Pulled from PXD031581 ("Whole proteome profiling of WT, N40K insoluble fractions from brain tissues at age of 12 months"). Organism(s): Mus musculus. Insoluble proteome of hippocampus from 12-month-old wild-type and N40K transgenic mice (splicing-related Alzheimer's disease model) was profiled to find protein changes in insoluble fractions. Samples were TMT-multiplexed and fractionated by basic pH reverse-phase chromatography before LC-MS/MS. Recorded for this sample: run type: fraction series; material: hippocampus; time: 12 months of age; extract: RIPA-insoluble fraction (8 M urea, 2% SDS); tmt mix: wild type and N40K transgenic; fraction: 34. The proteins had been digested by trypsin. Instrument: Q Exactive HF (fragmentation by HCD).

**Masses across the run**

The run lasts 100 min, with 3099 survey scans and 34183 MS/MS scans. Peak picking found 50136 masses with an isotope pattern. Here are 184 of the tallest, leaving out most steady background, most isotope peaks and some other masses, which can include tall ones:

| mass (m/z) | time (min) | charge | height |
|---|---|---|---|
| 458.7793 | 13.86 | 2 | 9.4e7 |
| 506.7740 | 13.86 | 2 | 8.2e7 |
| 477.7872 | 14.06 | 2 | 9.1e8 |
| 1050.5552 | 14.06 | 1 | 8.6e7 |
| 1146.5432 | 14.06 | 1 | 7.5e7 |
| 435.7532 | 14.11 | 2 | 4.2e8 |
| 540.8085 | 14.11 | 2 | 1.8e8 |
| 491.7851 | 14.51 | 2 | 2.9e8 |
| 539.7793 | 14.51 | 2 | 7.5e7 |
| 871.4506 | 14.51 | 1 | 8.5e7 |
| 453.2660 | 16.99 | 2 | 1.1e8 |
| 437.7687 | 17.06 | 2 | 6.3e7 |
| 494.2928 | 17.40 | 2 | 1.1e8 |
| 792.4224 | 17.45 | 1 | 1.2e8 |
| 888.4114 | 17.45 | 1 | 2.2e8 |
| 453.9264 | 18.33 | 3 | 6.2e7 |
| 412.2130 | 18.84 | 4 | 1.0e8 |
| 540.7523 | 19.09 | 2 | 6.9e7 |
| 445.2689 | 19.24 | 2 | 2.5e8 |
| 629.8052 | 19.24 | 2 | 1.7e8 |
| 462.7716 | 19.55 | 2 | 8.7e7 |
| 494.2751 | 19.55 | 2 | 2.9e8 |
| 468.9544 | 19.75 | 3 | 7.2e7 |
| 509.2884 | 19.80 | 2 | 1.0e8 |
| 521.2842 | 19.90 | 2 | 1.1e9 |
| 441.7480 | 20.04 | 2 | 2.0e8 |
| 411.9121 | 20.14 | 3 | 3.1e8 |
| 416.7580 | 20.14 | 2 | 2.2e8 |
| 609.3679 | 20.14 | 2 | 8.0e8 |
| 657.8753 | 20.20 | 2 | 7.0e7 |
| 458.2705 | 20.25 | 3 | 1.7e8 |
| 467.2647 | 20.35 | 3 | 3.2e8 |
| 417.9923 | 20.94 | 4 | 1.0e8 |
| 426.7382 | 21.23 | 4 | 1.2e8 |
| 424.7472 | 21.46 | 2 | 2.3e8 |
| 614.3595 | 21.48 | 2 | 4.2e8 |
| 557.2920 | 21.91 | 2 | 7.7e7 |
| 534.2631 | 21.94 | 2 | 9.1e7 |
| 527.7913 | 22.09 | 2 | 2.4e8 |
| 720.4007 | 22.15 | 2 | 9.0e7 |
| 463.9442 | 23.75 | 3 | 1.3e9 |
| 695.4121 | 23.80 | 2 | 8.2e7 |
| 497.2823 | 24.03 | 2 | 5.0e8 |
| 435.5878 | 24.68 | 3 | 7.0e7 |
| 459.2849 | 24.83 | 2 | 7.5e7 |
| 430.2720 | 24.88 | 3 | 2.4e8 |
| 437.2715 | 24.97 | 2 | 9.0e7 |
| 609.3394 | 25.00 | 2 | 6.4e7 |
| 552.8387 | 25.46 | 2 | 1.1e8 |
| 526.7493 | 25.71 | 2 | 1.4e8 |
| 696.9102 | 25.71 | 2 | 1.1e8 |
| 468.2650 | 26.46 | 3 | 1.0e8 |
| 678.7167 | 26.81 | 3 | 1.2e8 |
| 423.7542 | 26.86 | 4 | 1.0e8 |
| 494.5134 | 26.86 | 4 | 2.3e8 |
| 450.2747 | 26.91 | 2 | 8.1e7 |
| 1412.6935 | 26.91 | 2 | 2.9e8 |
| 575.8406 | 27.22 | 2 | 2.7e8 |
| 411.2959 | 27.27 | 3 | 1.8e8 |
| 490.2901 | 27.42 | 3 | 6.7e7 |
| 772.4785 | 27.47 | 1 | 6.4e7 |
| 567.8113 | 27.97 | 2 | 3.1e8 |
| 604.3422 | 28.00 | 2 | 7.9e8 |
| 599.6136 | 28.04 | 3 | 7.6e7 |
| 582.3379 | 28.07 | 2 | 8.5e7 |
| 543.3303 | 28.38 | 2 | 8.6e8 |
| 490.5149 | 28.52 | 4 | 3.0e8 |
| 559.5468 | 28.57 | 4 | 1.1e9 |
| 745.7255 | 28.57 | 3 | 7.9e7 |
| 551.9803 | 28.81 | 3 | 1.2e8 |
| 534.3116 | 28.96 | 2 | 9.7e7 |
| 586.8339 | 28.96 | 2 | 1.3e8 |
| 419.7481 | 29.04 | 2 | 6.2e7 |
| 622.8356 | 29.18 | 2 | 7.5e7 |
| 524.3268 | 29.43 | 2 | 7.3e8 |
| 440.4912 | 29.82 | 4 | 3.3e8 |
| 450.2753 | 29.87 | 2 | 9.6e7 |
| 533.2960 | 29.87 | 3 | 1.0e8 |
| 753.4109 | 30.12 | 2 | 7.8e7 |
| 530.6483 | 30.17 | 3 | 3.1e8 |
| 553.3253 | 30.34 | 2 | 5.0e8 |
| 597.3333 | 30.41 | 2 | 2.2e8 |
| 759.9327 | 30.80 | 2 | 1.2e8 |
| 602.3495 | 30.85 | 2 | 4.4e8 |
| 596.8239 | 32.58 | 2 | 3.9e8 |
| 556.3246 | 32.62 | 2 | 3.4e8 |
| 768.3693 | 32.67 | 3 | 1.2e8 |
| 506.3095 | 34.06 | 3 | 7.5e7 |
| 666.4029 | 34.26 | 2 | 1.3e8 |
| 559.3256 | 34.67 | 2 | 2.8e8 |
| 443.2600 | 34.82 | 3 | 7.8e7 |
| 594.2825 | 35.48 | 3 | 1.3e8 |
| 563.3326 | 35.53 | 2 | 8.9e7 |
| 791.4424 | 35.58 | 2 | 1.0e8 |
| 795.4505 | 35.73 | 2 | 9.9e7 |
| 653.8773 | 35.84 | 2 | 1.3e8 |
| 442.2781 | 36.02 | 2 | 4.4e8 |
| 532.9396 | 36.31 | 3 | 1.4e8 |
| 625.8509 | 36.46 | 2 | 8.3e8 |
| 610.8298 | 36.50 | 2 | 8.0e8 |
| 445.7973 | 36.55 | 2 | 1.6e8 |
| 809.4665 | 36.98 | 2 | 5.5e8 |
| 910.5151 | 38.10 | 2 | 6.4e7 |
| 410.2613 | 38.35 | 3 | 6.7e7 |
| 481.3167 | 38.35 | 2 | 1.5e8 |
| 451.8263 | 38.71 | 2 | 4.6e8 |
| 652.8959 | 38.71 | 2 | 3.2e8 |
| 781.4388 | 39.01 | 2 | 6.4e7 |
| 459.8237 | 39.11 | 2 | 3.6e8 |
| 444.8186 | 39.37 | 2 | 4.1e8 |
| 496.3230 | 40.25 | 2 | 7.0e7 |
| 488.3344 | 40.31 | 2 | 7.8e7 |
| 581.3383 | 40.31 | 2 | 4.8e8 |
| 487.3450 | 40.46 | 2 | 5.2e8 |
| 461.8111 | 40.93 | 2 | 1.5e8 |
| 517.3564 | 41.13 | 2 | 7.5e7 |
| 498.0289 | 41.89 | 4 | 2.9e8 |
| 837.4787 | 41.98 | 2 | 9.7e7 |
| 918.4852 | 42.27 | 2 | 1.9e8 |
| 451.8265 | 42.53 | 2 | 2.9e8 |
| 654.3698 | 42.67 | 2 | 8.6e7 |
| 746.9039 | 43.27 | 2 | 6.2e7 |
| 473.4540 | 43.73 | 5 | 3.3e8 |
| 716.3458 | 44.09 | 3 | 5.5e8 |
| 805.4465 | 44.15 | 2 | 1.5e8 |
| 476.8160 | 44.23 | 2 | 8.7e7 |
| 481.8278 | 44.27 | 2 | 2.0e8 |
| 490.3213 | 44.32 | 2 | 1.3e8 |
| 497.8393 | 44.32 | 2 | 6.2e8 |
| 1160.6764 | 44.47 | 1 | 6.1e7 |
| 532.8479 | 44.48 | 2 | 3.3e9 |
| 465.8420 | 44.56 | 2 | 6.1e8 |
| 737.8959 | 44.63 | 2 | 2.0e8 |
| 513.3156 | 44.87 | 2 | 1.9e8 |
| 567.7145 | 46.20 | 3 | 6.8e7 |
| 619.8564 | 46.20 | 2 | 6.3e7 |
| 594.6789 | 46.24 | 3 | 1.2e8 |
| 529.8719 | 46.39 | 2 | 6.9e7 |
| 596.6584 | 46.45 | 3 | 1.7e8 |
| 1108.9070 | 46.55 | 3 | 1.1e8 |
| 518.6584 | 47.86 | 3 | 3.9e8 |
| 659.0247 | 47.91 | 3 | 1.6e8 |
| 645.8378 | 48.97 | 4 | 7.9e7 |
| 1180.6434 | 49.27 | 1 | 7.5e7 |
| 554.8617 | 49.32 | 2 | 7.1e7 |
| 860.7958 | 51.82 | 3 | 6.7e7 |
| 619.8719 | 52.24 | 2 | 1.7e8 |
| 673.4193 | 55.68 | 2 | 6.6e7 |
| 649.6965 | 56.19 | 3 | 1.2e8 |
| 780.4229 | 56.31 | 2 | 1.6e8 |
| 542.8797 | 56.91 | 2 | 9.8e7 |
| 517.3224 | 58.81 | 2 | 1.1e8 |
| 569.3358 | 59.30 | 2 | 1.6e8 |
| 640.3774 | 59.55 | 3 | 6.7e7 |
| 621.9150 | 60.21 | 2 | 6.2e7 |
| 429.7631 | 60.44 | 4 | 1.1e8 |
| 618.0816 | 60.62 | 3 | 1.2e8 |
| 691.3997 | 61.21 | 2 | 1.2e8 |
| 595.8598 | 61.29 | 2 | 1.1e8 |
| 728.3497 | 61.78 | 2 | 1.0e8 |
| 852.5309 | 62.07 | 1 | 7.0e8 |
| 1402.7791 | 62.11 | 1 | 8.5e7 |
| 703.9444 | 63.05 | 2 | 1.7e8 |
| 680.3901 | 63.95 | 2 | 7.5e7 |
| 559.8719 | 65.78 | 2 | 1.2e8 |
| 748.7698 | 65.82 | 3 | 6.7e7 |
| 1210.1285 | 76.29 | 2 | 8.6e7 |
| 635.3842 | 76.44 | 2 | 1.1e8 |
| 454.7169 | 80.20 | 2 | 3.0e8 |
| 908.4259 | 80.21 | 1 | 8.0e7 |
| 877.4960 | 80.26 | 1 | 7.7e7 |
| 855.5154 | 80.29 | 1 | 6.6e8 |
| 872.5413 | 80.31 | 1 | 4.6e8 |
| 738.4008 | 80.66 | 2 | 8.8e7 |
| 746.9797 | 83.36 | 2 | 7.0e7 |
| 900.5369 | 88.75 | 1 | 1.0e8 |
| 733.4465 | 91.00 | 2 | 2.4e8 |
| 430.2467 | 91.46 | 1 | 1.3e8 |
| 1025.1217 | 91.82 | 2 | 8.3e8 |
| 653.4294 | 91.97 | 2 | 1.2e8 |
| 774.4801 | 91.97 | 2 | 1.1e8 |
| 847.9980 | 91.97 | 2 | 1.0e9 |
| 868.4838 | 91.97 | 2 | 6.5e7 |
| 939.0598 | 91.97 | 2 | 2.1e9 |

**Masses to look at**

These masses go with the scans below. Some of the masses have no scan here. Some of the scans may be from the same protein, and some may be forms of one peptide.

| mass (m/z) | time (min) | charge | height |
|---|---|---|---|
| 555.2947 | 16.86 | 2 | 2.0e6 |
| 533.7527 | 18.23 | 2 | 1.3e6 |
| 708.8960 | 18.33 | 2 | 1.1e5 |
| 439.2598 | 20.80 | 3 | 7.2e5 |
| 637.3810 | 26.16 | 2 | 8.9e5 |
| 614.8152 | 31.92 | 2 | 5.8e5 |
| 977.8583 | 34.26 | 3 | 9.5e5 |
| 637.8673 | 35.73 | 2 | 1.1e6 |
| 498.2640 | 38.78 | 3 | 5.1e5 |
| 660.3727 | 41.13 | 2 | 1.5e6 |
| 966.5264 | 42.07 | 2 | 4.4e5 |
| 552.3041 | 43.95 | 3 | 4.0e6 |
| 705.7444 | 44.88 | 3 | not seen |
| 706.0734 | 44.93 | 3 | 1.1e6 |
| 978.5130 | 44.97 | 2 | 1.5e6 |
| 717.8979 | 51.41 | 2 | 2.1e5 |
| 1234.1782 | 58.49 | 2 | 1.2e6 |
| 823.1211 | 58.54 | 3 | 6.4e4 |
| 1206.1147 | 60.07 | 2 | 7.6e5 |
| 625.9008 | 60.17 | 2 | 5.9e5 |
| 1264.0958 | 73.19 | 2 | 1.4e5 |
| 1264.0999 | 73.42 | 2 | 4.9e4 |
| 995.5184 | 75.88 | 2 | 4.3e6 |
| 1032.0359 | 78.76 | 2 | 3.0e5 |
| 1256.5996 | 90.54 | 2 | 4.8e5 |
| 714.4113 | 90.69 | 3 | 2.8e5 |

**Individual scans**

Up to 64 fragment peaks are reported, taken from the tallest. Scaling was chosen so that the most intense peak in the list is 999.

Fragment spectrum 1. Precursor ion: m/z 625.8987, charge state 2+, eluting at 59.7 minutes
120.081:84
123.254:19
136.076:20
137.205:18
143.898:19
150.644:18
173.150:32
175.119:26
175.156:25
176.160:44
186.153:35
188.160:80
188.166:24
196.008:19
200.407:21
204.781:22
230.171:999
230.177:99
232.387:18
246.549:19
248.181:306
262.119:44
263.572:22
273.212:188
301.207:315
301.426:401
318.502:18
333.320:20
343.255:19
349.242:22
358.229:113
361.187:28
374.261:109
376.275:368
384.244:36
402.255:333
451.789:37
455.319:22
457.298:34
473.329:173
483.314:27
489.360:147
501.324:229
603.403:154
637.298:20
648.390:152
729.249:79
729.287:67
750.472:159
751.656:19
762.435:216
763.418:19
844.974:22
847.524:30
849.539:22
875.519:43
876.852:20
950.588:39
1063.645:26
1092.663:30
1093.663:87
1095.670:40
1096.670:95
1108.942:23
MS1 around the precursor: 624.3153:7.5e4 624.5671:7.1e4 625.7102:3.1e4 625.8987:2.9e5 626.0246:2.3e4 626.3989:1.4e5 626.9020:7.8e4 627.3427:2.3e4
Best match: (+229.16)-ATVFNLK(+229.16) (99%)
Protein: Eukaryotic translation initiation factor 2A (Eif2a, Q8BJW6)
Assignments: 120.08 (immonium F) | 230.17 (tag ion) | 262.12 (int(FN)) | 273.21 (a_1) | 301.21 (b_1) | 361.19 (int(VFN)) | 374.26 (a_2) | 376.28 (y_1) | 384.24 (b_2-H2O) | 402.26 (b_2) | 473.33 (a_3) | 483.31 (b_3-H2O) | 489.36 (y_2) | 501.32 (b_3) | 603.40 (y_3) | 648.39 (b_4) | 750.47 (y_4) | 762.44 (b_5) | 847.52 (a_6) | 849.54 (y_5) | 875.52 (b_6) | 950.59 (y_6)

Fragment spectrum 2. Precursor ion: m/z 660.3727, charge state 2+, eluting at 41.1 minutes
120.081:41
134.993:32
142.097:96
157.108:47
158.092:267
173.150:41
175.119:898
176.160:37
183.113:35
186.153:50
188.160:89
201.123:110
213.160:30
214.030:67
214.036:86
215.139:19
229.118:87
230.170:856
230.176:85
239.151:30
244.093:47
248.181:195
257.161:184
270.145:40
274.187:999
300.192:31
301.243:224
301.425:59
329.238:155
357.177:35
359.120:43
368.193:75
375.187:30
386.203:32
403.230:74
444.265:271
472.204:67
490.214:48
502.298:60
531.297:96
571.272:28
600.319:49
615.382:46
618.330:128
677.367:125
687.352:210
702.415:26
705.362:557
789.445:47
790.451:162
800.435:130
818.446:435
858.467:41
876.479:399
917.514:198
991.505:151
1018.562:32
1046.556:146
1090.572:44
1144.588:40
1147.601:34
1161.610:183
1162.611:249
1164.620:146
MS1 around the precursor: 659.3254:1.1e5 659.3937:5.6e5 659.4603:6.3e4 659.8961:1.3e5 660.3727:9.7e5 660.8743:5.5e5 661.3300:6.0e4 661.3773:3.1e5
Best match: (+229.16)-VDSSSLVEVR (99%)
Protein: Ephrin type-A receptor 6 (Epha6, Q62413)
Assignments: 157.11 (y_1-H2O) | 158.09 (y_1-NH3) | 175.12 (y_1) | 183.11 (int(SL-H2O)) | 201.12 (int(SL)) | 213.16 (int(LV)) | 229.12 (int(VE)) | 230.17 (tag ion) | 257.16 (y_2-NH3) | 274.19 (y_2) | 300.19 (int(SLV)) | 301.24 (a_1) | 329.24 (b_1) | 375.19 (int(SSSL)) | 386.20 (y_3-NH3) | 403.23 (y_3) | 444.27 (b_2) | 502.30 (y_4) | 531.30 (b_3) | 600.32 (b_4-H2O) | 615.38 (y_5) | 618.33 (b_4) | 677.37 (a_5) | 687.35 (b_5-H2O) | 702.42 (y_6) | 705.36 (b_5) | 789.45 (y_7) | 790.45 (a_6) | 800.44 (b_6-H2O) | 818.45 (b_6) | 858.47 (y_8-H2O) | 876.48 (y_8) | 917.51 (b_7) | 991.51 (y_9) | 1018.56 (a_8) | 1046.56 (b_8)

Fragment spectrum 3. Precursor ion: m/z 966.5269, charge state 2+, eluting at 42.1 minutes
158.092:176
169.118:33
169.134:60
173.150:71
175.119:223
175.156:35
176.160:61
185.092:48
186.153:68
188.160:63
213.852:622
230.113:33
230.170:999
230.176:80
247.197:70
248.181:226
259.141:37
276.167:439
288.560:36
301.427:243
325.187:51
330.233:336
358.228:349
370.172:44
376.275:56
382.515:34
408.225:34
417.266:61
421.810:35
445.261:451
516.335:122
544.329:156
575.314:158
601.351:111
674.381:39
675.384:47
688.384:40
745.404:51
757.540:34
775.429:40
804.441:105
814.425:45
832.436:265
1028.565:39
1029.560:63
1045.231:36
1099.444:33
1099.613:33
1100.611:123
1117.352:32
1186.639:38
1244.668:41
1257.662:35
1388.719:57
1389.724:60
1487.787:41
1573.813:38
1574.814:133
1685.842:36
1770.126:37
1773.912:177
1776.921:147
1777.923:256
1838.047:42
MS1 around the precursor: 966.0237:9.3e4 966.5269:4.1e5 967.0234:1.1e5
Best match: (+229.16)-QSVGSGSPVQTVGLETR isolated at M+1 (99%)
Protein: Adenomatous polyposis coli protein (Apc, Q61315)
Assignments: 158.09 (y_1-NH3) | 175.12 (y_1) | 185.09 (int(SP)) | 230.11 (int(QT)) | 230.17 (tag ion) | 259.14 (y_2-NH3) | 276.17 (y_2) | 325.19 (int(PVQ)) | 330.23 (a_1) | 358.23 (b_1) | 417.27 (a_2) | 445.26 (b_2) | 516.34 (a_3) | 544.33 (b_3) | 575.31 (y_5) | 601.35 (b_4) | 674.38 (y_6) | 675.38 (y_6 iso1) | 688.38 (b_5) | 745.40 (b_6) | 775.43 (y_7) | 804.44 (a_7) | 814.43 (b_7-H2O) | 832.44 (b_7) | 1028.57 (b_9) | 1029.56 (b_9 iso1) | 1099.61 (y_10) | 1100.61 (y_10 iso1) | 1186.64 (y_11) | 1257.66 (b_11) | 1573.81 (y_16) | 1574.81 (y_16 iso1)

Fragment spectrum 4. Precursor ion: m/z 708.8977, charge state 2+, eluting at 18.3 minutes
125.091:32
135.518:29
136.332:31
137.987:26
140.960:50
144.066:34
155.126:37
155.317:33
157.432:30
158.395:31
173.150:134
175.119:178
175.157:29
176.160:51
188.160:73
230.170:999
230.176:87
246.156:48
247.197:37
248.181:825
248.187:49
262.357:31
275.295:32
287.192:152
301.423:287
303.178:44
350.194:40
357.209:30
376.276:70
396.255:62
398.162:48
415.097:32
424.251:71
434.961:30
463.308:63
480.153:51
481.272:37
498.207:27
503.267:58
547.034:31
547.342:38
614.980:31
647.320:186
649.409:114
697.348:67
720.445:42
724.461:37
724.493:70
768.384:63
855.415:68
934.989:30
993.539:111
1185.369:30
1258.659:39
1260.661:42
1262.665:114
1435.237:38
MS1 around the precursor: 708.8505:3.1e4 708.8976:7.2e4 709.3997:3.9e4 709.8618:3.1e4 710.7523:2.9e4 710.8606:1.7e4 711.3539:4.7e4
Best match: (+229.16)-GHGSEASVSK(+229.16) (99%)
Protein: Leucine zipper protein 1 (Luzp1, Q8R4U7)
Assignments: 230.17 (tag ion) | 287.19 (b_1) | 376.28 (y_1) | 396.26 (a_2) | 424.25 (b_2) | 463.31 (y_2) | 481.27 (b_3) | 649.41 (y_4) | 697.35 (b_5) | 720.45 (y_5) | 768.38 (b_6) | 855.42 (b_7) | 993.54 (y_8)

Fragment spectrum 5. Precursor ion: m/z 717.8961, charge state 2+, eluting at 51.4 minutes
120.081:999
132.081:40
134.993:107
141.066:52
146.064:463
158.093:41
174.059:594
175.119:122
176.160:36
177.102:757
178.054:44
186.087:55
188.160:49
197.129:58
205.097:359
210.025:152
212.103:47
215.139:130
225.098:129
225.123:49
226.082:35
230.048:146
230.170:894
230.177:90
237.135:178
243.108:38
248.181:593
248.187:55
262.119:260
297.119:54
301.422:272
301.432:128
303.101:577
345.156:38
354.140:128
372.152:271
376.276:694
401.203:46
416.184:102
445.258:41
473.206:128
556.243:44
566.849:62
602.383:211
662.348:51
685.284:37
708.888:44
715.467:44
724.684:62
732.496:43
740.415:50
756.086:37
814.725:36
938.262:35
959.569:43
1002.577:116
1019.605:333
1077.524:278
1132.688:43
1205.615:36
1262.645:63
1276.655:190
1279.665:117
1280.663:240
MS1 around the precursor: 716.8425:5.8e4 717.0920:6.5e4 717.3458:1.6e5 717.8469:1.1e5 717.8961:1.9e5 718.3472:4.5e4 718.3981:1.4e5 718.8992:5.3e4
Best match: (+42.01)-MEIGTEISRK(+229.16) (99%)
Protein: Zinc finger CCCH domain-containing protein 14 (Zc3h14, Q8BJ05)
Assignments: 146.06 (a_1) | 174.06 (b_1) | 230.17 (tag ion) | 303.10 (b_2) | 376.28 (y_1) | 401.20 (int(EIGT)) | 416.18 (b_3) | 473.21 (b_4) | 556.24 (b_5-H2O) | 566.85 (y_8^2) | 602.38 (y_3-NH3) | 685.28 (b_6-H2O) | 708.89 (p-H2O^2) | 715.47 (y_4-NH3) | 732.50 (y_4) | 1002.58 (y_7-NH3) | 1019.61 (y_7) | 1132.69 (y_8)

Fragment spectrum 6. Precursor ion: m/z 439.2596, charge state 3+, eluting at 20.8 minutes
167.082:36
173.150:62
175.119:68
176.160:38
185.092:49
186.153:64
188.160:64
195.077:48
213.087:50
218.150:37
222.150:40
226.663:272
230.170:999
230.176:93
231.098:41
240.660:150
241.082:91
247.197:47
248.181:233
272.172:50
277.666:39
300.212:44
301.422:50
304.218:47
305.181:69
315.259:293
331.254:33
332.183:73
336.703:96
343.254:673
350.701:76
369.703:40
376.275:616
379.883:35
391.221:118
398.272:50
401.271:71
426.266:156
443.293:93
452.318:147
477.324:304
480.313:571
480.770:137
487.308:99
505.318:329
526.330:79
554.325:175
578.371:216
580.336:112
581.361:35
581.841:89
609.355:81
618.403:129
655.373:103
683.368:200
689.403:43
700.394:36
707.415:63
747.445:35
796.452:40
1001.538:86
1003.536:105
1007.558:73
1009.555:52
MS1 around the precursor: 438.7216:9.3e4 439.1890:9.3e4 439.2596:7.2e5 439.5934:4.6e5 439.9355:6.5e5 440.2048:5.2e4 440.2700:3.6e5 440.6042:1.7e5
Best match: (+229.16)-IHEETTK(+229.16) (99%)
Protein: C2 domain-containing protein 3 (C2cd3, Q52KB6)
Assignments: 230.17 (tag ion) | 240.66 (b_2^2) | 305.18 (b_3^2) | 315.26 (a_1) | 343.25 (b_1) | 369.70 (b_4^2) | 376.28 (y_1) | 452.32 (a_2) | 477.32 (y_2) | 480.31 (b_2) | 578.37 (y_3) | 581.36 (a_3) | 609.36 (b_3) | 689.40 (y_4-H2O) | 707.42 (y_4)

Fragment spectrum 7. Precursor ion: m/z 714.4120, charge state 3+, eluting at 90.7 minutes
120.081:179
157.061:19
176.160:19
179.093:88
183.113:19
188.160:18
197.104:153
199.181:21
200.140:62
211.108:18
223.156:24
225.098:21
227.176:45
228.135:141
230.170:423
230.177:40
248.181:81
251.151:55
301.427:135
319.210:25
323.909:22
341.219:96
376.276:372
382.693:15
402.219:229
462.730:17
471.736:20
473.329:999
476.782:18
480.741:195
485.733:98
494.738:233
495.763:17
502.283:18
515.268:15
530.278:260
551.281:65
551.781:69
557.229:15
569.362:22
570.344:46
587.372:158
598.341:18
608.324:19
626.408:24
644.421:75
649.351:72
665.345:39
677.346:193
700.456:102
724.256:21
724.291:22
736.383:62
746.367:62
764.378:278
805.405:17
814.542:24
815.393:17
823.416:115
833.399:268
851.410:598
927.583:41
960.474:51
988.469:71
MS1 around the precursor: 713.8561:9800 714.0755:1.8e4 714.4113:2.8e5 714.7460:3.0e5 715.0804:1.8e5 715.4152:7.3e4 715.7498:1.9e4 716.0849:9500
Best match: (+229.16)-GDQFSSHLINLLNPK(+229.16) (99%)
Protein: Phospholipase A-2-activating protein (Plaa, P27612)
Assignments: 120.08 (immonium F) | 197.10 (int(SH-CO)) | 199.18 (int(LI-CO)) | 200.14 (int(IN-CO)) | 223.16 (int(HL-CO)) | 225.10 (int(SH)) | 227.18 (int(LI)) | 228.14 (int(IN)) | 230.17 (tag ion) | 251.15 (int(HL)) | 341.22 (int(LIN)) | 376.28 (y_1) | 402.22 (b_2) | 473.33 (y_2) | 485.73 (b_7-H2O^2) | 494.74 (b_7^2) | 502.28 (a_3) | 530.28 (b_3) | 551.28 (b_8^2) | 551.78 (b_8^2 iso1) | 569.36 (y_3-H2O) | 570.34 (y_3-NH3) | 587.37 (y_3) | 649.35 (a_4) | 677.35 (b_4) | 700.46 (y_4) | 736.38 (a_5) | 746.37 (b_5-H2O) | 764.38 (b_5) | 823.42 (a_6) | 833.40 (b_6-H2O) | 851.41 (b_6) | 927.58 (y_6) | 960.47 (a_7) | 988.47 (b_7)

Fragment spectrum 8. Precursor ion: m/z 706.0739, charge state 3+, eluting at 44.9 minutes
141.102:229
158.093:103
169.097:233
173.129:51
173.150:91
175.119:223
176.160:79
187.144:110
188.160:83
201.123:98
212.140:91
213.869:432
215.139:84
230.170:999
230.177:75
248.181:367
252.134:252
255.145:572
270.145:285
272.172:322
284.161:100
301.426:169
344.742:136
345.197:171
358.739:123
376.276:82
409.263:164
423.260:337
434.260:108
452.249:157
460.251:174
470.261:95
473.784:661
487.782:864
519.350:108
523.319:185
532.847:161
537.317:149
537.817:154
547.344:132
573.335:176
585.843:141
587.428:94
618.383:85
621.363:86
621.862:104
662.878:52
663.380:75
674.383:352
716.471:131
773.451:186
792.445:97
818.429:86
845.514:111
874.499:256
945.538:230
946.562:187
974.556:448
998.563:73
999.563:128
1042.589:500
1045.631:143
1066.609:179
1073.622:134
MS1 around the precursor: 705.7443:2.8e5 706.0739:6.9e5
Best match: (+229.16)-K(+229.16)EEEVPATVTISTPR isolated at M+1 (99%)
Protein: C2 domain-containing protein 3 (C2cd3, Q52KB6)
Assignments: 141.10 (int(PA-CO)) | 158.09 (y_1-NH3) | 169.10 (int(PA)) | 173.13 (int(TV-CO)) | 175.12 (y_1) | 187.14 (int(TI-CO)) | 201.12 (int(TV)) | 215.14 (int(TI)) | 230.17 (tag ion) | 252.13 (int(PAT-H2O)) | 255.15 (y_2-NH3) | 270.15 (int(PAT)) | 272.17 (y_2) | 358.74 (b_2^2) | 423.26 (b_3^2) | 460.25 (y_4) | 470.26 (int(PATVT)) | 487.78 (b_4^2) | 537.32 (b_5^2) | 537.82 (b_5^2 iso1) | 573.34 (y_5) | 585.84 (b_6^2) | 587.43 (b_1) | 621.36 (b_7^2) | 621.86 (b_7^2 iso1) | 662.88 (b_8-H2O^2) | 663.38 (b_8-H2O^2 iso1) | 674.38 (y_6) | 716.47 (b_2) | 773.45 (y_7) | 845.51 (b_3) | 874.50 (y_8) | 945.54 (y_9) | 946.56 (a_4) | 974.56 (b_4) | 1042.59 (y_10) | 1045.63 (a_5) | 1073.62 (b_5)

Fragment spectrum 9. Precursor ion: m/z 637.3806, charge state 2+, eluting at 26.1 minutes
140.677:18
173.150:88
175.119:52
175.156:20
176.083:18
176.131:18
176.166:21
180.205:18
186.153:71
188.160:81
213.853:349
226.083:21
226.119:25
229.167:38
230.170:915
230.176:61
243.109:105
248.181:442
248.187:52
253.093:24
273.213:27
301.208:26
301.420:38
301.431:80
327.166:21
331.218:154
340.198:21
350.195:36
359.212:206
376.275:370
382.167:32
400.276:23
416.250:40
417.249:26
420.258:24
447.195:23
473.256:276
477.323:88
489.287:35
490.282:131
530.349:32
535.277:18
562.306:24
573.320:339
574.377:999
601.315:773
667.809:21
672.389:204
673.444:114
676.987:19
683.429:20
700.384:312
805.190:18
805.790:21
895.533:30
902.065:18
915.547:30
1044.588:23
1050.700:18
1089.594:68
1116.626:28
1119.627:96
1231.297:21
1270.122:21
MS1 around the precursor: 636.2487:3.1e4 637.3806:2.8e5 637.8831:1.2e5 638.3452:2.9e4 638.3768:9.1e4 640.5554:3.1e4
Best match: (+229.16)-ENQVPTK(+229.16) (99%)
Protein: Adenomatous polyposis coli protein (Apc, Q61315)
Assignments: 230.17 (tag ion) | 243.11 (int(NQ)) | 331.22 (a_1) | 359.21 (b_1) | 376.28 (y_1) | 473.26 (b_2) | 477.32 (y_2) | 573.32 (a_3) | 574.38 (y_3) | 601.32 (b_3) | 672.39 (a_4) | 673.44 (y_4) | 700.38 (b_4) | 915.55 (y_6)

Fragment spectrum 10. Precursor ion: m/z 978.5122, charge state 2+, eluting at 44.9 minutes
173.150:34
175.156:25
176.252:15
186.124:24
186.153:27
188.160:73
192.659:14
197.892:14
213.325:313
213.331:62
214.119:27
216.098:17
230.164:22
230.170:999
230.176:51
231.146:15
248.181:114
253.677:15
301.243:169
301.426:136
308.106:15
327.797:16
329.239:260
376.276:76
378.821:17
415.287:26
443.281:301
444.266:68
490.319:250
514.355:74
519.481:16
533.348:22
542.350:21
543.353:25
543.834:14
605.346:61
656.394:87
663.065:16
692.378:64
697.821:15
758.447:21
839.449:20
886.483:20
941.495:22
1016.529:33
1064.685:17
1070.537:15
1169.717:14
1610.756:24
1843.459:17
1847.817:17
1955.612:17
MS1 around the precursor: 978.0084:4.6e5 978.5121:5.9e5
Best match: (+229.16)-VNVNTEETFSDNK(+229.16) isolated at M+1 (99%)
Protein: Adenomatous polyposis coli protein (Apc, Q61315)
Assignments: 230.17 (tag ion) | 301.24 (a_1) | 329.24 (b_1) | 376.28 (y_1) | 415.29 (a_2) | 443.28 (b_2) | 490.32 (y_2) | 514.36 (a_3) | 542.35 (b_3) | 543.35 (b_3 iso1) | 605.35 (y_3) | 656.39 (b_4) | 692.38 (y_4) | 839.45 (y_5) | 886.48 (b_6)

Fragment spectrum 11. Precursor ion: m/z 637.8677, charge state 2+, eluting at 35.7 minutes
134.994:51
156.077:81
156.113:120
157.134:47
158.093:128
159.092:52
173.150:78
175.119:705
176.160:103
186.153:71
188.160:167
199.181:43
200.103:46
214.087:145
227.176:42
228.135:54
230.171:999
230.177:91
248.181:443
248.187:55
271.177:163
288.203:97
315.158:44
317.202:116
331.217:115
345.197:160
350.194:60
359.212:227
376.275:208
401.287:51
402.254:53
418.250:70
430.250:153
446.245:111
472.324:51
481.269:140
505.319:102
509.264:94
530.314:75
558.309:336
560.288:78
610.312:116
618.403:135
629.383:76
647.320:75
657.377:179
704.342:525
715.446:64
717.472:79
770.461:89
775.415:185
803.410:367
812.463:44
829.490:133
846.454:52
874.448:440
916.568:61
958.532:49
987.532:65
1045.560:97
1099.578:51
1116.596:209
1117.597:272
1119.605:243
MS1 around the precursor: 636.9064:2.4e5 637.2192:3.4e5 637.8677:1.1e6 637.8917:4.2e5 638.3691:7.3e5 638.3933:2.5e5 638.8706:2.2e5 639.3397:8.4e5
Best match: (+229.16)-SENSGVAILR (99%)
Protein: FERM and PDZ domain-containing protein 4 (Frmpd4, A2AFR3)
Assignments: 158.09 (y_1-NH3) | 175.12 (y_1) | 228.14 (int(GVA)) | 230.17 (tag ion) | 271.18 (y_2-NH3) | 288.20 (y_2) | 317.20 (b_1) | 401.29 (y_3) | 418.25 (a_2) | 446.25 (b_2) | 472.32 (y_4) | 560.29 (b_3) | 647.32 (b_4) | 704.34 (b_5) | 715.45 (y_7) | 775.42 (a_6) | 803.41 (b_6) | 812.46 (y_8-NH3) | 829.49 (y_8) | 846.45 (a_7) | 874.45 (b_7) | 958.53 (y_9) | 987.53 (b_8)
Another precursor seems to contribute: (+229.16)-EAQVLEK(+229.16) (2+), giving 376.28 (y_1) | 430.25 (b_2) | 505.32 (y_2) | 558.31 (b_3) | 618.40 (y_3) | 657.38 (b_4) | 717.47 (y_4) | 770.46 (b_5) | 916.57 (y_6)

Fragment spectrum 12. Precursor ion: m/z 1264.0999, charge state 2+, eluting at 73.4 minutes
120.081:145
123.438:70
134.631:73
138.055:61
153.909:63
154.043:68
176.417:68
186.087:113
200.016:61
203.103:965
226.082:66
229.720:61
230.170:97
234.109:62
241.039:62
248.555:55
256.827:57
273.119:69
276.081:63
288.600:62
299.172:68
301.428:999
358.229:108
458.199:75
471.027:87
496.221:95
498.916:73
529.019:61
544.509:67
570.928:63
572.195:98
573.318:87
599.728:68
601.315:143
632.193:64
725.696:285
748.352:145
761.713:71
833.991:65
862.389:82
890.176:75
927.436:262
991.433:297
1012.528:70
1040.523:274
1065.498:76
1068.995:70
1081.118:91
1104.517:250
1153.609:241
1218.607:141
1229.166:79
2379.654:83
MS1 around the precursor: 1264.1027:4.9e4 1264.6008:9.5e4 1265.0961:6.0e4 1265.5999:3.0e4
Best match: (+229.16)-QNEM(+15.99)NELISDSGQNAITSFPS (90%)
Protein: Gap junction beta-6 protein (Gjb6, P70689)
Assignments: 120.08 (immonium F) | 203.10 (y_2) | 230.17 (tag ion) | 273.12 (int(SGQ)) | 299.17 (int(NAI)) | 358.23 (b_1) | 573.32 (a_3) | 601.32 (b_3) | 748.35 (b_4) | 862.39 (b_5) | 927.44 (b_6-CH4SO) | 991.43 (b_6) | 1040.52 (b_7-CH4SO) | 1104.52 (b_7) | 1153.61 (b_8-CH4SO)

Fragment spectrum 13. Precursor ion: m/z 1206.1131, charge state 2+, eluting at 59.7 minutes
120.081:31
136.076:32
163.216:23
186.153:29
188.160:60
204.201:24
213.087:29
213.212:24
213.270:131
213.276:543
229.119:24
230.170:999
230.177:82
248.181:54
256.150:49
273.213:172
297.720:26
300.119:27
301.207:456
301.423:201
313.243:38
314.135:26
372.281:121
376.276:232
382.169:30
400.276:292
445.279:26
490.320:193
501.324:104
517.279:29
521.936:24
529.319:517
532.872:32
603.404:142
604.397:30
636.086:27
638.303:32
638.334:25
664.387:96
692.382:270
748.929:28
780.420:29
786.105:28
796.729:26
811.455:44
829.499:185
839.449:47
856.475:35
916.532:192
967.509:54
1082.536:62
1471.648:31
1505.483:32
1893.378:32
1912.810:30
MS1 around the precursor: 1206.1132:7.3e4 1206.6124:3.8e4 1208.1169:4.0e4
Best match: (+229.16)-AVEYFQDNSPDSPELNK(+229.16) (99%)
Protein: Exocyst complex component 7 (Exoc7, O35250)
Assignments: 120.08 (immonium F) | 136.08 (immonium Y) | 213.09 (int(PD)) | 229.12 (int(VE)) | 230.17 (tag ion) | 273.21 (a_1) | 300.12 (int(SPD)) | 301.21 (b_1) | 314.14 (int(SPE)) | 372.28 (a_2) | 376.28 (y_1) | 400.28 (b_2) | 490.32 (y_2) | 501.32 (a_3) | 529.32 (b_3) | 603.40 (y_3) | 664.39 (a_4) | 692.38 (b_4) | 811.46 (a_5) | 829.50 (y_5) | 839.45 (b_5) | 916.53 (y_6) | 967.51 (b_6) | 1082.54 (b_7)

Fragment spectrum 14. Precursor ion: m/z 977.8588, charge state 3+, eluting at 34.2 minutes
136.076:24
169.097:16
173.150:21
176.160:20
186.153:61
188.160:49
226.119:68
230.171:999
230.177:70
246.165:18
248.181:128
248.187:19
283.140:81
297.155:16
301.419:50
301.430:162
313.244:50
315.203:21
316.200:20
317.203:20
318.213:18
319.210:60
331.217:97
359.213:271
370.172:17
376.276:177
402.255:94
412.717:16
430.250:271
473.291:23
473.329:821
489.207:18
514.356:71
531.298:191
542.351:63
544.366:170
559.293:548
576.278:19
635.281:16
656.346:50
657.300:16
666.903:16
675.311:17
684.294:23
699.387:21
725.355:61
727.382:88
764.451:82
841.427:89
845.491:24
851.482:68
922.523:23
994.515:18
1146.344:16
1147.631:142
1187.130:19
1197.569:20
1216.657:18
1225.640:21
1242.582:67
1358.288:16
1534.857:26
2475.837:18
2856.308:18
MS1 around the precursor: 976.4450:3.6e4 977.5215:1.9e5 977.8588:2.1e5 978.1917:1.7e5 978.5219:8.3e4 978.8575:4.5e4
Best match: (+229.16)-EAEPANSQGEPSK(+229.16)PQASGYAPK(+229.16) isolated at M+1 (99%)
Protein: Adenomatous polyposis coli protein (Apc, Q61315)
Assignments: 136.08 (immonium Y) | 169.10 (int(PA)) | 226.12 (int(PQ)) | 230.17 (tag ion) | 283.14 (int(PAN)) | 297.16 (int(PQA)) | 331.22 (a_1) | 359.21 (b_1) | 370.17 (int(PANS)) | 376.28 (y_1) | 402.26 (a_2) | 430.25 (b_2) | 473.33 (y_2) | 531.30 (a_3) | 542.35 (int(PSK(+229.16))) | 544.37 (y_3) | 559.29 (b_3) | 656.35 (b_4) | 699.39 (a_5) | 727.38 (b_5) | 764.45 (y_5) | 841.43 (b_6) | 851.48 (y_6) | 922.52 (y_7) | 1147.63 (y_9) | 1242.58 (b_10)

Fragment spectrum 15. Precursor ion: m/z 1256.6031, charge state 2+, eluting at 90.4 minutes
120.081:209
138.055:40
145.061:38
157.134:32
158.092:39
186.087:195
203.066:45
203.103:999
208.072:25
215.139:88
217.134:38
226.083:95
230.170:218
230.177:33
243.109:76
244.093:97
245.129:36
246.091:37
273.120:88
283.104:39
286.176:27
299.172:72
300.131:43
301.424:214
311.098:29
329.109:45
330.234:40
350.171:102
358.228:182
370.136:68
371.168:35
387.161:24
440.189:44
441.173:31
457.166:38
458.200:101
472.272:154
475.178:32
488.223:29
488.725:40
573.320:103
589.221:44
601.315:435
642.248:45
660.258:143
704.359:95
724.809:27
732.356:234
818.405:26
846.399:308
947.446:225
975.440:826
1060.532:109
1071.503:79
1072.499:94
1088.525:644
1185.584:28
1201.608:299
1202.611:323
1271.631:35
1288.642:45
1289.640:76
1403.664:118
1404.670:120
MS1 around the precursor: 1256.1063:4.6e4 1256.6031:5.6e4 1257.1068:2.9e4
Best match: (+229.16)-QNEMNELISDSGQNAITSFPS isolated at M+1 (98%)
Protein: Gap junction beta-6 protein (Gjb6, P70689)
Assignments: 120.08 (immonium F) | 145.06 (int(SG)) | 158.09 (int(GQ-CO)) | 186.09 (int(GQ)) | 203.07 (int(SD)) | 203.10 (y_2) | 215.14 (int(IT)) | 217.13 (int(FP-CO)) | 226.08 (int(NE-H2O)) | 230.17 (tag ion) | 243.11 (int(QN)) | 244.09 (int(NE)) | 245.13 (int(FP)) | 246.09 (int(MN)) | 273.12 (int(SGQ)) | 286.18 (int(AIT)) | 299.17 (int(NAI)) | 300.13 (int(GQN)) | 330.23 (a_1) | 350.17 (y_3) | 358.23 (b_1) | 371.17 (int(GQNA)) | 387.16 (int(SGQN)) | 472.27 (b_2) | 573.32 (a_3) | 601.32 (b_3) | 704.36 (y_7-H2O) | 732.36 (b_4) | 818.41 (y_8-H2O) | 846.40 (b_5) | 947.45 (y_9-NH3) | 975.44 (b_6) | 1060.53 (a_7) | 1071.50 (b_7-NH3) | 1072.50 (b_7-NH3 iso1) | 1088.53 (b_7) | 1201.61 (b_8) | 1202.61 (b_8 iso1) | 1288.64 (b_9) | 1289.64 (b_9 iso1) | 1403.66 (b_10) | 1404.67 (b_10 iso1)

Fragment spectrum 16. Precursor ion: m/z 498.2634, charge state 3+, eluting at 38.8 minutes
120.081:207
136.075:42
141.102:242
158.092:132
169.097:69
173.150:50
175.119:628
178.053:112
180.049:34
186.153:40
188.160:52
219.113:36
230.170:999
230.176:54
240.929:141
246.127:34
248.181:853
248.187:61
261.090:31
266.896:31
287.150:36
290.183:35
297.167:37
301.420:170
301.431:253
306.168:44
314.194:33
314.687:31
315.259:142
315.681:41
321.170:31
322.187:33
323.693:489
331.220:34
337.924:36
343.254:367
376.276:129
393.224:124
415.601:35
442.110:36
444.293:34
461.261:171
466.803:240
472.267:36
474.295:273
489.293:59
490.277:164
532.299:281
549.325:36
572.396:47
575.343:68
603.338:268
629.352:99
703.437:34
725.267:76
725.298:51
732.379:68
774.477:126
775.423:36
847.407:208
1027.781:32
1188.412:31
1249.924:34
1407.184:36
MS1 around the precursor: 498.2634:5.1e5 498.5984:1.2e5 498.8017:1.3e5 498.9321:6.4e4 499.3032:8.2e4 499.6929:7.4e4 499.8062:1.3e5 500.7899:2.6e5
Best match: (+229.16)-LMEEDPAFRR (99%)
Protein: Kinesin-like protein KIF1C (Kif1c, O35071)
Assignments: 120.08 (immonium F) | 141.10 (int(PA-CO)) | 158.09 (y_1-NH3) | 169.10 (int(PA)) | 175.12 (y_1) | 219.11 (int(AF)) | 230.17 (tag ion) | 261.09 (int(ME)) | 314.19 (y_2-NH3) | 315.26 (a_1) | 323.69 (y_5^2) | 331.22 (y_2) | 343.25 (b_1) | 461.26 (y_3-NH3) | 472.27 (int(PAFR)) | 474.30 (b_2) | 532.30 (y_4-NH3) | 549.33 (y_4) | 575.34 (a_3) | 603.34 (b_3) | 629.35 (y_5-NH3) | 732.38 (b_4) | 847.41 (b_5)

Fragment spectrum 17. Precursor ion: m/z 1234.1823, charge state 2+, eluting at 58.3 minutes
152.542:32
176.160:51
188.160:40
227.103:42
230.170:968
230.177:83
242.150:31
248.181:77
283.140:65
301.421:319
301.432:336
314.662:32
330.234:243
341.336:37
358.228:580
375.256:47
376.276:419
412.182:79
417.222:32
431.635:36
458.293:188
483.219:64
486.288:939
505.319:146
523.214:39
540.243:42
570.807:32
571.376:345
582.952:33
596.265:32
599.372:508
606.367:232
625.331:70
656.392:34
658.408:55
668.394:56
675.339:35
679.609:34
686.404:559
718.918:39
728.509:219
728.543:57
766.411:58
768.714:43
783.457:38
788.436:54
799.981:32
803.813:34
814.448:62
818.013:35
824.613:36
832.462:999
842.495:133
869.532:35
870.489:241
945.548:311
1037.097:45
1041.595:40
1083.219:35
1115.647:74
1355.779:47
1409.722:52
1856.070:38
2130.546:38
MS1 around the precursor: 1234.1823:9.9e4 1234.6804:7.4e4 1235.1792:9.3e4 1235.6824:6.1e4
Best match: (+229.16)-QQLSPSPGQEAGILPETEK(+229.16) (99%)
Protein: Cytoplasmic polyadenylation element-binding protein 4 (Cpeb4, Q7TN98)
Assignments: 227.10 (int(PE)) | 230.17 (tag ion) | 242.15 (int(QL)) | 283.14 (int(PGQ)) | 330.23 (a_1) | 358.23 (b_1) | 376.28 (y_1) | 412.18 (int(PGQE)) | 458.29 (a_2) | 483.22 (int(PGQEA)) | 486.29 (b_2) | 505.32 (y_2) | 540.24 (int(PGQEAG)) | 571.38 (a_3) | 596.27 (int(PSPGQE)) | 599.37 (b_3) | 606.37 (y_3) | 658.41 (a_4) | 668.39 (b_4-H2O) | 686.40 (b_4) | 783.46 (b_5) | 814.45 (y_5-H2O) | 832.46 (y_5) | 842.50 (a_6) | 870.49 (b_6) | 945.55 (y_6) | 1041.60 (y_7-NH3) | 1115.65 (y_8) | 1409.72 (b_12)

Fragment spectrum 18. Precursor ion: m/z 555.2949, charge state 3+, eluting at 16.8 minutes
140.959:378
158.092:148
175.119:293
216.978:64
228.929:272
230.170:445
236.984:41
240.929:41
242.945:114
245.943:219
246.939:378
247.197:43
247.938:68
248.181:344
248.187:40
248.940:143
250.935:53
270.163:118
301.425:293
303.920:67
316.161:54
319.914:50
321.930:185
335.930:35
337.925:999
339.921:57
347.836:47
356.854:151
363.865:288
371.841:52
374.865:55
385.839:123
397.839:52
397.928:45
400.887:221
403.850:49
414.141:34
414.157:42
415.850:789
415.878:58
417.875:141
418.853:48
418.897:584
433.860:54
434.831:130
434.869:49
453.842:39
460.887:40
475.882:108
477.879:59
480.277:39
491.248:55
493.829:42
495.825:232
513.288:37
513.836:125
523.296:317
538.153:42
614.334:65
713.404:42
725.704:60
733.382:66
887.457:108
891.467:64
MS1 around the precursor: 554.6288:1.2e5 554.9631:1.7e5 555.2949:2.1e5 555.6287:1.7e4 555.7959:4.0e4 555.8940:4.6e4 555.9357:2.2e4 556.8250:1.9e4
Best match: unassigned

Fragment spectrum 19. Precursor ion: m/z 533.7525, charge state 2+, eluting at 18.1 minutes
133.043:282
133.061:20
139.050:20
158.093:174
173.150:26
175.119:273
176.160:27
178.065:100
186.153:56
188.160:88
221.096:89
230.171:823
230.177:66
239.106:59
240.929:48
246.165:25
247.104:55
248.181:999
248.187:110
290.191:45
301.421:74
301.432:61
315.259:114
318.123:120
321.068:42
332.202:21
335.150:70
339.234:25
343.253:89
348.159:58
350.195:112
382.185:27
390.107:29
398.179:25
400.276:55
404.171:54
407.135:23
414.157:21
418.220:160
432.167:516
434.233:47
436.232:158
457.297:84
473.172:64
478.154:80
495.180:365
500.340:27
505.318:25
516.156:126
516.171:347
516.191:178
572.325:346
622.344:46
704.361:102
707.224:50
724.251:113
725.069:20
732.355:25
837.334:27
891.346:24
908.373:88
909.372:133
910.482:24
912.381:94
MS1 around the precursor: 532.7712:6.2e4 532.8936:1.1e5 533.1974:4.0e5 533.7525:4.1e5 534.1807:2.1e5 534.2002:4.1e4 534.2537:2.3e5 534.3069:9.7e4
Best match: (+229.16)-IGGDC(+57.02)C(+57.02)R (99%)
Protein: Diacylglycerol lipase-beta (Daglb, Q91WC9)
Assignments: 133.04 (immonium C(cam)) | 158.09 (y_1-NH3) | 175.12 (y_1) | 230.17 (tag ion) | 315.26 (a_1) | 318.12 (y_2-NH3) | 335.15 (y_2) | 343.25 (b_1) | 390.11 (int(GGDC(+57.02))) | 400.28 (b_2) | 457.30 (b_3) | 478.15 (y_3-NH3) | 495.18 (y_3) | 572.33 (b_4) | 704.36 (a_5) | 707.22 (y_6-NH3) | 724.25 (y_6) | 732.36 (b_5)

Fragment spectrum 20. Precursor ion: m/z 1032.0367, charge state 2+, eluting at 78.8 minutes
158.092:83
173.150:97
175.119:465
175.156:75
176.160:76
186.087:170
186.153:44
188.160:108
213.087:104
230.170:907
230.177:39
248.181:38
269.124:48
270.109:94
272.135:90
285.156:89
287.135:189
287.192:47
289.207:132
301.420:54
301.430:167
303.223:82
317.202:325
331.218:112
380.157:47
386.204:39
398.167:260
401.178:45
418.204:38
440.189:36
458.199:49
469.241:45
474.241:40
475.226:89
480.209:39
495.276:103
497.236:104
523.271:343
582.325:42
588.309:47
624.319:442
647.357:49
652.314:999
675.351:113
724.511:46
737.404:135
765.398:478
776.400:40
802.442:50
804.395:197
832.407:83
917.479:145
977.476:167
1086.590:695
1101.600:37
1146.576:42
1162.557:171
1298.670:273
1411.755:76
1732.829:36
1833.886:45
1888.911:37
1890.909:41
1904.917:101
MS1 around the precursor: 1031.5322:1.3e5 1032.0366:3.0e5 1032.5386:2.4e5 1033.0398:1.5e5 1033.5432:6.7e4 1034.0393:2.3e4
Best match: (+229.16)-TSQEELLAEMVQGQN(+0.98)R (85%); (+229.16)-TSQEELLAEMVQGQ(+0.98)NR (5%)
Protein: Zinc finger CCCH domain-containing protein 14 (Zc3h14, Q8BJ05)
Assignments (best match): 158.09 (y_1-NH3) | 175.12 (y_1) | 230.17 (tag ion) | 272.14 (y_2-H2O) | 303.22 (a_1) | 331.22 (b_1) | 401.18 (y_3-NH3) | 418.20 (y_3) | 458.20 (y_4-NH3) | 475.23 (y_4) | 647.36 (a_4) | 675.35 (b_4) | 776.40 (a_5) | 804.40 (b_5) | 917.48 (b_6) | 1101.60 (b_8) | 1732.83 (y_15) | 1888.91 (b_15)

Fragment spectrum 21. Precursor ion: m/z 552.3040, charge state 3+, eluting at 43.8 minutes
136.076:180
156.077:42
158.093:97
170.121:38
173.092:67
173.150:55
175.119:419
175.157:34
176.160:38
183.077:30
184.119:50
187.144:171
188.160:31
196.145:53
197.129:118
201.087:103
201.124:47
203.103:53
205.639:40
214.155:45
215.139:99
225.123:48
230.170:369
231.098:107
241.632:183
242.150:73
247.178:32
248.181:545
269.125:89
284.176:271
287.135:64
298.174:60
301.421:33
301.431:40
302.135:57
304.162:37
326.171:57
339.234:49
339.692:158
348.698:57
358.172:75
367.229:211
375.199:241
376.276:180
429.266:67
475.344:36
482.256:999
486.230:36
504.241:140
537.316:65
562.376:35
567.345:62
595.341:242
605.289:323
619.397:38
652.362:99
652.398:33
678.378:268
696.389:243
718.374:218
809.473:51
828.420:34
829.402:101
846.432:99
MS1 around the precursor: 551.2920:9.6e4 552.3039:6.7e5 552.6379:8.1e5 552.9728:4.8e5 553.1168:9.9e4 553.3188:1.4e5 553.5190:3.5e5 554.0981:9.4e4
Best match: (+229.16)-HDITLQLTEAER (99%)
Protein: Leucine zipper protein 1 (Luzp1, Q8R4U7)
Assignments: 158.09 (y_1-NH3) | 173.09 (int(EA-CO)) | 175.12 (y_1) | 183.08 (int(EA-H2O)) | 184.12 (b_1^2) | 187.14 (int(IT-CO)) | 197.13 (int(IT-H2O)) | 201.09 (int(EA)) | 203.10 (int(TE-CO)) | 214.16 (int(LQ-CO)) | 215.14 (int(IT)) | 230.17 (tag ion) | 231.10 (int(TE)) | 241.63 (b_2^2) | 242.15 (int(LQ)) | 287.14 (y_2-NH3) | 298.17 (b_3^2) | 302.14 (int(TEA)) | 304.16 (y_2) | 339.23 (a_1) | 339.69 (b_4-H2O^2) | 348.70 (b_4^2) | 358.17 (y_3-NH3) | 367.23 (b_1) | 375.20 (y_3) | 482.26 (b_2) | 486.23 (y_4-H2O) | 504.24 (y_4) | 567.35 (a_3) | 595.34 (b_3) | 605.29 (y_5) | 678.38 (b_4-H2O) | 696.39 (b_4) | 718.37 (y_6) | 809.47 (b_5) | 828.42 (y_7-H2O) | 829.40 (y_7-NH3) | 846.43 (y_7)

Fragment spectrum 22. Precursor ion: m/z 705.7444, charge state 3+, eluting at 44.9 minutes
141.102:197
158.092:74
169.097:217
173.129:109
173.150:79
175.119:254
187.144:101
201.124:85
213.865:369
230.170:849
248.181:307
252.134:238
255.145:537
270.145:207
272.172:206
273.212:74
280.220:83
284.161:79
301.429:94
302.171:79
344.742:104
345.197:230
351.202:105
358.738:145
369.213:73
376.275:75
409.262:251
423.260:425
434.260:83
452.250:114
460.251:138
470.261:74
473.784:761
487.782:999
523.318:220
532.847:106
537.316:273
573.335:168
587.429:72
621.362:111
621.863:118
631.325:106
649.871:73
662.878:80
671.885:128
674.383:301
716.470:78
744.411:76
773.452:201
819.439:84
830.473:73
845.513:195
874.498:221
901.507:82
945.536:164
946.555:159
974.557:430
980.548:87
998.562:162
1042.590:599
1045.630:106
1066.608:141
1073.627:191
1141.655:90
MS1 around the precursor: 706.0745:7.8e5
Best match: (+229.16)-K(+229.16)EEEVPATVTISTPR (99%)
Protein: C2 domain-containing protein 3 (C2cd3, Q52KB6)
Assignments: 141.10 (int(PA-CO)) | 158.09 (y_1-NH3) | 169.10 (int(PA)) | 173.13 (int(TV-CO)) | 175.12 (y_1) | 201.12 (int(TV)) | 230.17 (tag ion) | 252.13 (int(PAT-H2O)) | 255.15 (y_2-NH3) | 270.15 (int(PAT)) | 272.17 (y_2) | 284.16 (int(TVT-H2O)) | 302.17 (int(TVT)) | 358.74 (b_2^2) | 369.21 (int(VPAT)) | 423.26 (b_3^2) | 460.25 (y_4) | 470.26 (int(PATVT)) | 487.78 (b_4^2) | 537.32 (b_5^2) | 573.34 (y_5) | 587.43 (b_1) | 621.36 (b_7^2) | 621.86 (b_7^2 iso1) | 662.88 (b_8-H2O^2) | 671.89 (b_8^2) | 674.38 (y_6) | 716.47 (b_2) | 773.45 (y_7) | 845.51 (b_3) | 874.50 (y_8) | 945.54 (y_9) | 946.56 (a_4) | 974.56 (b_4) | 1042.59 (y_10) | 1045.63 (a_5) | 1073.63 (b_5) | 1141.66 (y_11)

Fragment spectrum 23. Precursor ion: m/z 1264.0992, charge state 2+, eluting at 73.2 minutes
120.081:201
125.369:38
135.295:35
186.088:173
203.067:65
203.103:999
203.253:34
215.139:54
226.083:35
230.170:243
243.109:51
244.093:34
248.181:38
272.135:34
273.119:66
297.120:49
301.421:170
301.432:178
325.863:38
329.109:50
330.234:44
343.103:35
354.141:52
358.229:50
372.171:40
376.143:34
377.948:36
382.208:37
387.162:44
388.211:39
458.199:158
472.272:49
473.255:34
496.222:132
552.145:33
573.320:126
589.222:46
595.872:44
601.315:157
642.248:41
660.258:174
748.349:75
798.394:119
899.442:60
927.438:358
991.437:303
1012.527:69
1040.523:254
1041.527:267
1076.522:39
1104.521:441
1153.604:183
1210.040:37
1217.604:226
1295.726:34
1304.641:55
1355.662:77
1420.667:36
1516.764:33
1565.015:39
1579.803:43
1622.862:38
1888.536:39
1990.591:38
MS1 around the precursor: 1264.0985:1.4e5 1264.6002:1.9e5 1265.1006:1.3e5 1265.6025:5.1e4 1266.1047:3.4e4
The same precursor as scan 12 and at about the same time. Recurring here: scan 12's b_1, b_3, b_4, b_6, b_7 and y_2.
Best match: (+229.16)-QNEM(+15.99)NELISDSGQNAITSFPS (90%)
Protein: Gap junction beta-6 protein (Gjb6, P70689)
Assignments: 120.08 (immonium F) | 203.10 (y_2) | 230.17 (tag ion) | 273.12 (int(SGQ)) | 330.23 (a_1) | 358.23 (b_1) | 387.16 (int(SGQN)) | 472.27 (b_2) | 573.32 (a_3) | 601.32 (b_3) | 748.35 (b_4) | 798.39 (b_5-CH4SO) | 927.44 (b_6-CH4SO) | 991.44 (b_6) | 1040.52 (b_7-CH4SO) | 1041.53 (b_7-CH4SO iso1) | 1076.52 (a_7) | 1104.52 (b_7) | 1153.60 (b_8-CH4SO) | 1217.60 (b_8) | 1304.64 (b_9) | 1355.66 (b_10-CH4SO)

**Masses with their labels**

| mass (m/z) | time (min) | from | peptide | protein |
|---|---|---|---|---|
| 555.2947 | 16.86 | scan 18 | unknown | - |
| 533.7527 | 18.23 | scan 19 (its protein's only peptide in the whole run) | (+229.16)-IGGDC(+57.02)C(+57.02)R | Daglb (rests on one peptide) |
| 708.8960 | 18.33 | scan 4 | (+229.16)-GHGSEASVSK(+229.16) | Luzp1 |
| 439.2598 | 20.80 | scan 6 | (+229.16)-IHEETTK(+229.16) | C2cd3 |
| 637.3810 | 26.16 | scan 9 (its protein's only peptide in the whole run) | (+229.16)-ENQVPTK(+229.16) | Apc (rests on one peptide) |
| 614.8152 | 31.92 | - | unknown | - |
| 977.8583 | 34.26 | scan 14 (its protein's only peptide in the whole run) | (+229.16)-EAEPANSQGEPSK(+229.16)PQASGYAPK(+229.16) isolated at M+1 | Apc (rests on one peptide) |
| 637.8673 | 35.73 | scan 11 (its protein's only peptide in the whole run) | (+229.16)-SENSGVAILR | Frmpd4 (rests on one peptide) |
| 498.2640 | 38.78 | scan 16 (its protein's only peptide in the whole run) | (+229.16)-LMEEDPAFRR | Kif1c (rests on one peptide) |
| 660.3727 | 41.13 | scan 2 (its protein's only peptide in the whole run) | (+229.16)-VDSSSLVEVR | Epha6 (rests on one peptide) |
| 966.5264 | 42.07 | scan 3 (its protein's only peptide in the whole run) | (+229.16)-QSVGSGSPVQTVGLETR isolated at M+1 | Apc (rests on one peptide) |
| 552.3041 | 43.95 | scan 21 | (+229.16)-HDITLQLTEAER | Luzp1 |
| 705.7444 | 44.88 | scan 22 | (+229.16)-K(+229.16)EEEVPATVTISTPR | C2cd3 |
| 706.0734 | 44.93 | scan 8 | (+229.16)-K(+229.16)EEEVPATVTISTPR isolated at M+1 | C2cd3 |
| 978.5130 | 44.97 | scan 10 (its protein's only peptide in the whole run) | (+229.16)-VNVNTEETFSDNK(+229.16) isolated at M+1 | Apc (rests on one peptide) |
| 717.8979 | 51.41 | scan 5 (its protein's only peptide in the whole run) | (+42.01)-MEIGTEISRK(+229.16) | Zc3h14 (rests on one peptide) |
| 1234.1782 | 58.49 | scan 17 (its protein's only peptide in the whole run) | (+229.16)-QQLSPSPGQEAGILPETEK(+229.16) | Cpeb4 (rests on one peptide) |
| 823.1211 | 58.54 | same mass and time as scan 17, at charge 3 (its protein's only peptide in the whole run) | (+229.16)-QQLSPSPGQEAGILPETEK(+229.16) | Cpeb4 (rests on one peptide) |
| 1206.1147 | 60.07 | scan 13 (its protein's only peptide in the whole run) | (+229.16)-AVEYFQDNSPDSPELNK(+229.16) | Exoc7 (rests on one peptide) |
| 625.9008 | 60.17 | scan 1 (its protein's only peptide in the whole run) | (+229.16)-ATVFNLK(+229.16) | Eif2a (rests on one peptide) |
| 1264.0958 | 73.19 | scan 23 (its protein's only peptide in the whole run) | (+229.16)-QNEM(+15.99)NELISDSGQNAITSFPS | Gjb6 (rests on one peptide) |
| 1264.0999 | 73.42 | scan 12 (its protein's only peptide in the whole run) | (+229.16)-QNEM(+15.99)NELISDSGQNAITSFPS | Gjb6 (rests on one peptide) |
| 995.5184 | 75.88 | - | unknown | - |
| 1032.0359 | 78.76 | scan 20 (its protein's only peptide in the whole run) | (+229.16)-TSQEELLAEMVQGQN(+0.98)R | Zc3h14 (rests on one peptide) |
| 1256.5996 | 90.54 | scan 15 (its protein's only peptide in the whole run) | (+229.16)-QNEMNELISDSGQNAITSFPS isolated at M+1 | Gjb6 (rests on one peptide) |
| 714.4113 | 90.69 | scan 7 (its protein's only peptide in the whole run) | (+229.16)-GDQFSSHLINLLNPK(+229.16) | Plaa (rests on one peptide) |

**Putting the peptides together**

- Scans 3, 9, 10 and 14: 4 peptides of Adenomatous polyposis coli protein (Apc, Q61315). These scans cover residues 1795-1807, 1988-2009, 2603-2609 and 2707-2723 of its 2845 residues.
- Scans 4 and 21: 2 peptides of Leucine zipper protein 1 (Luzp1, Q8R4U7). These scans cover residues 379-388 and 850-861 of its 1068 residues.
- Scans 5 and 20: 2 peptides of Zinc finger CCCH domain-containing protein 14 (Zc3h14, Q8BJ05). These scans cover residues 1-10 and 389-404 of its 735 residues.
- Scans 6, 8 and 22: 2 peptides of C2 domain-containing protein 3 (C2cd3, Q52KB6). These scans cover residues 737-743 and 1383-1397 of its 2323 residues.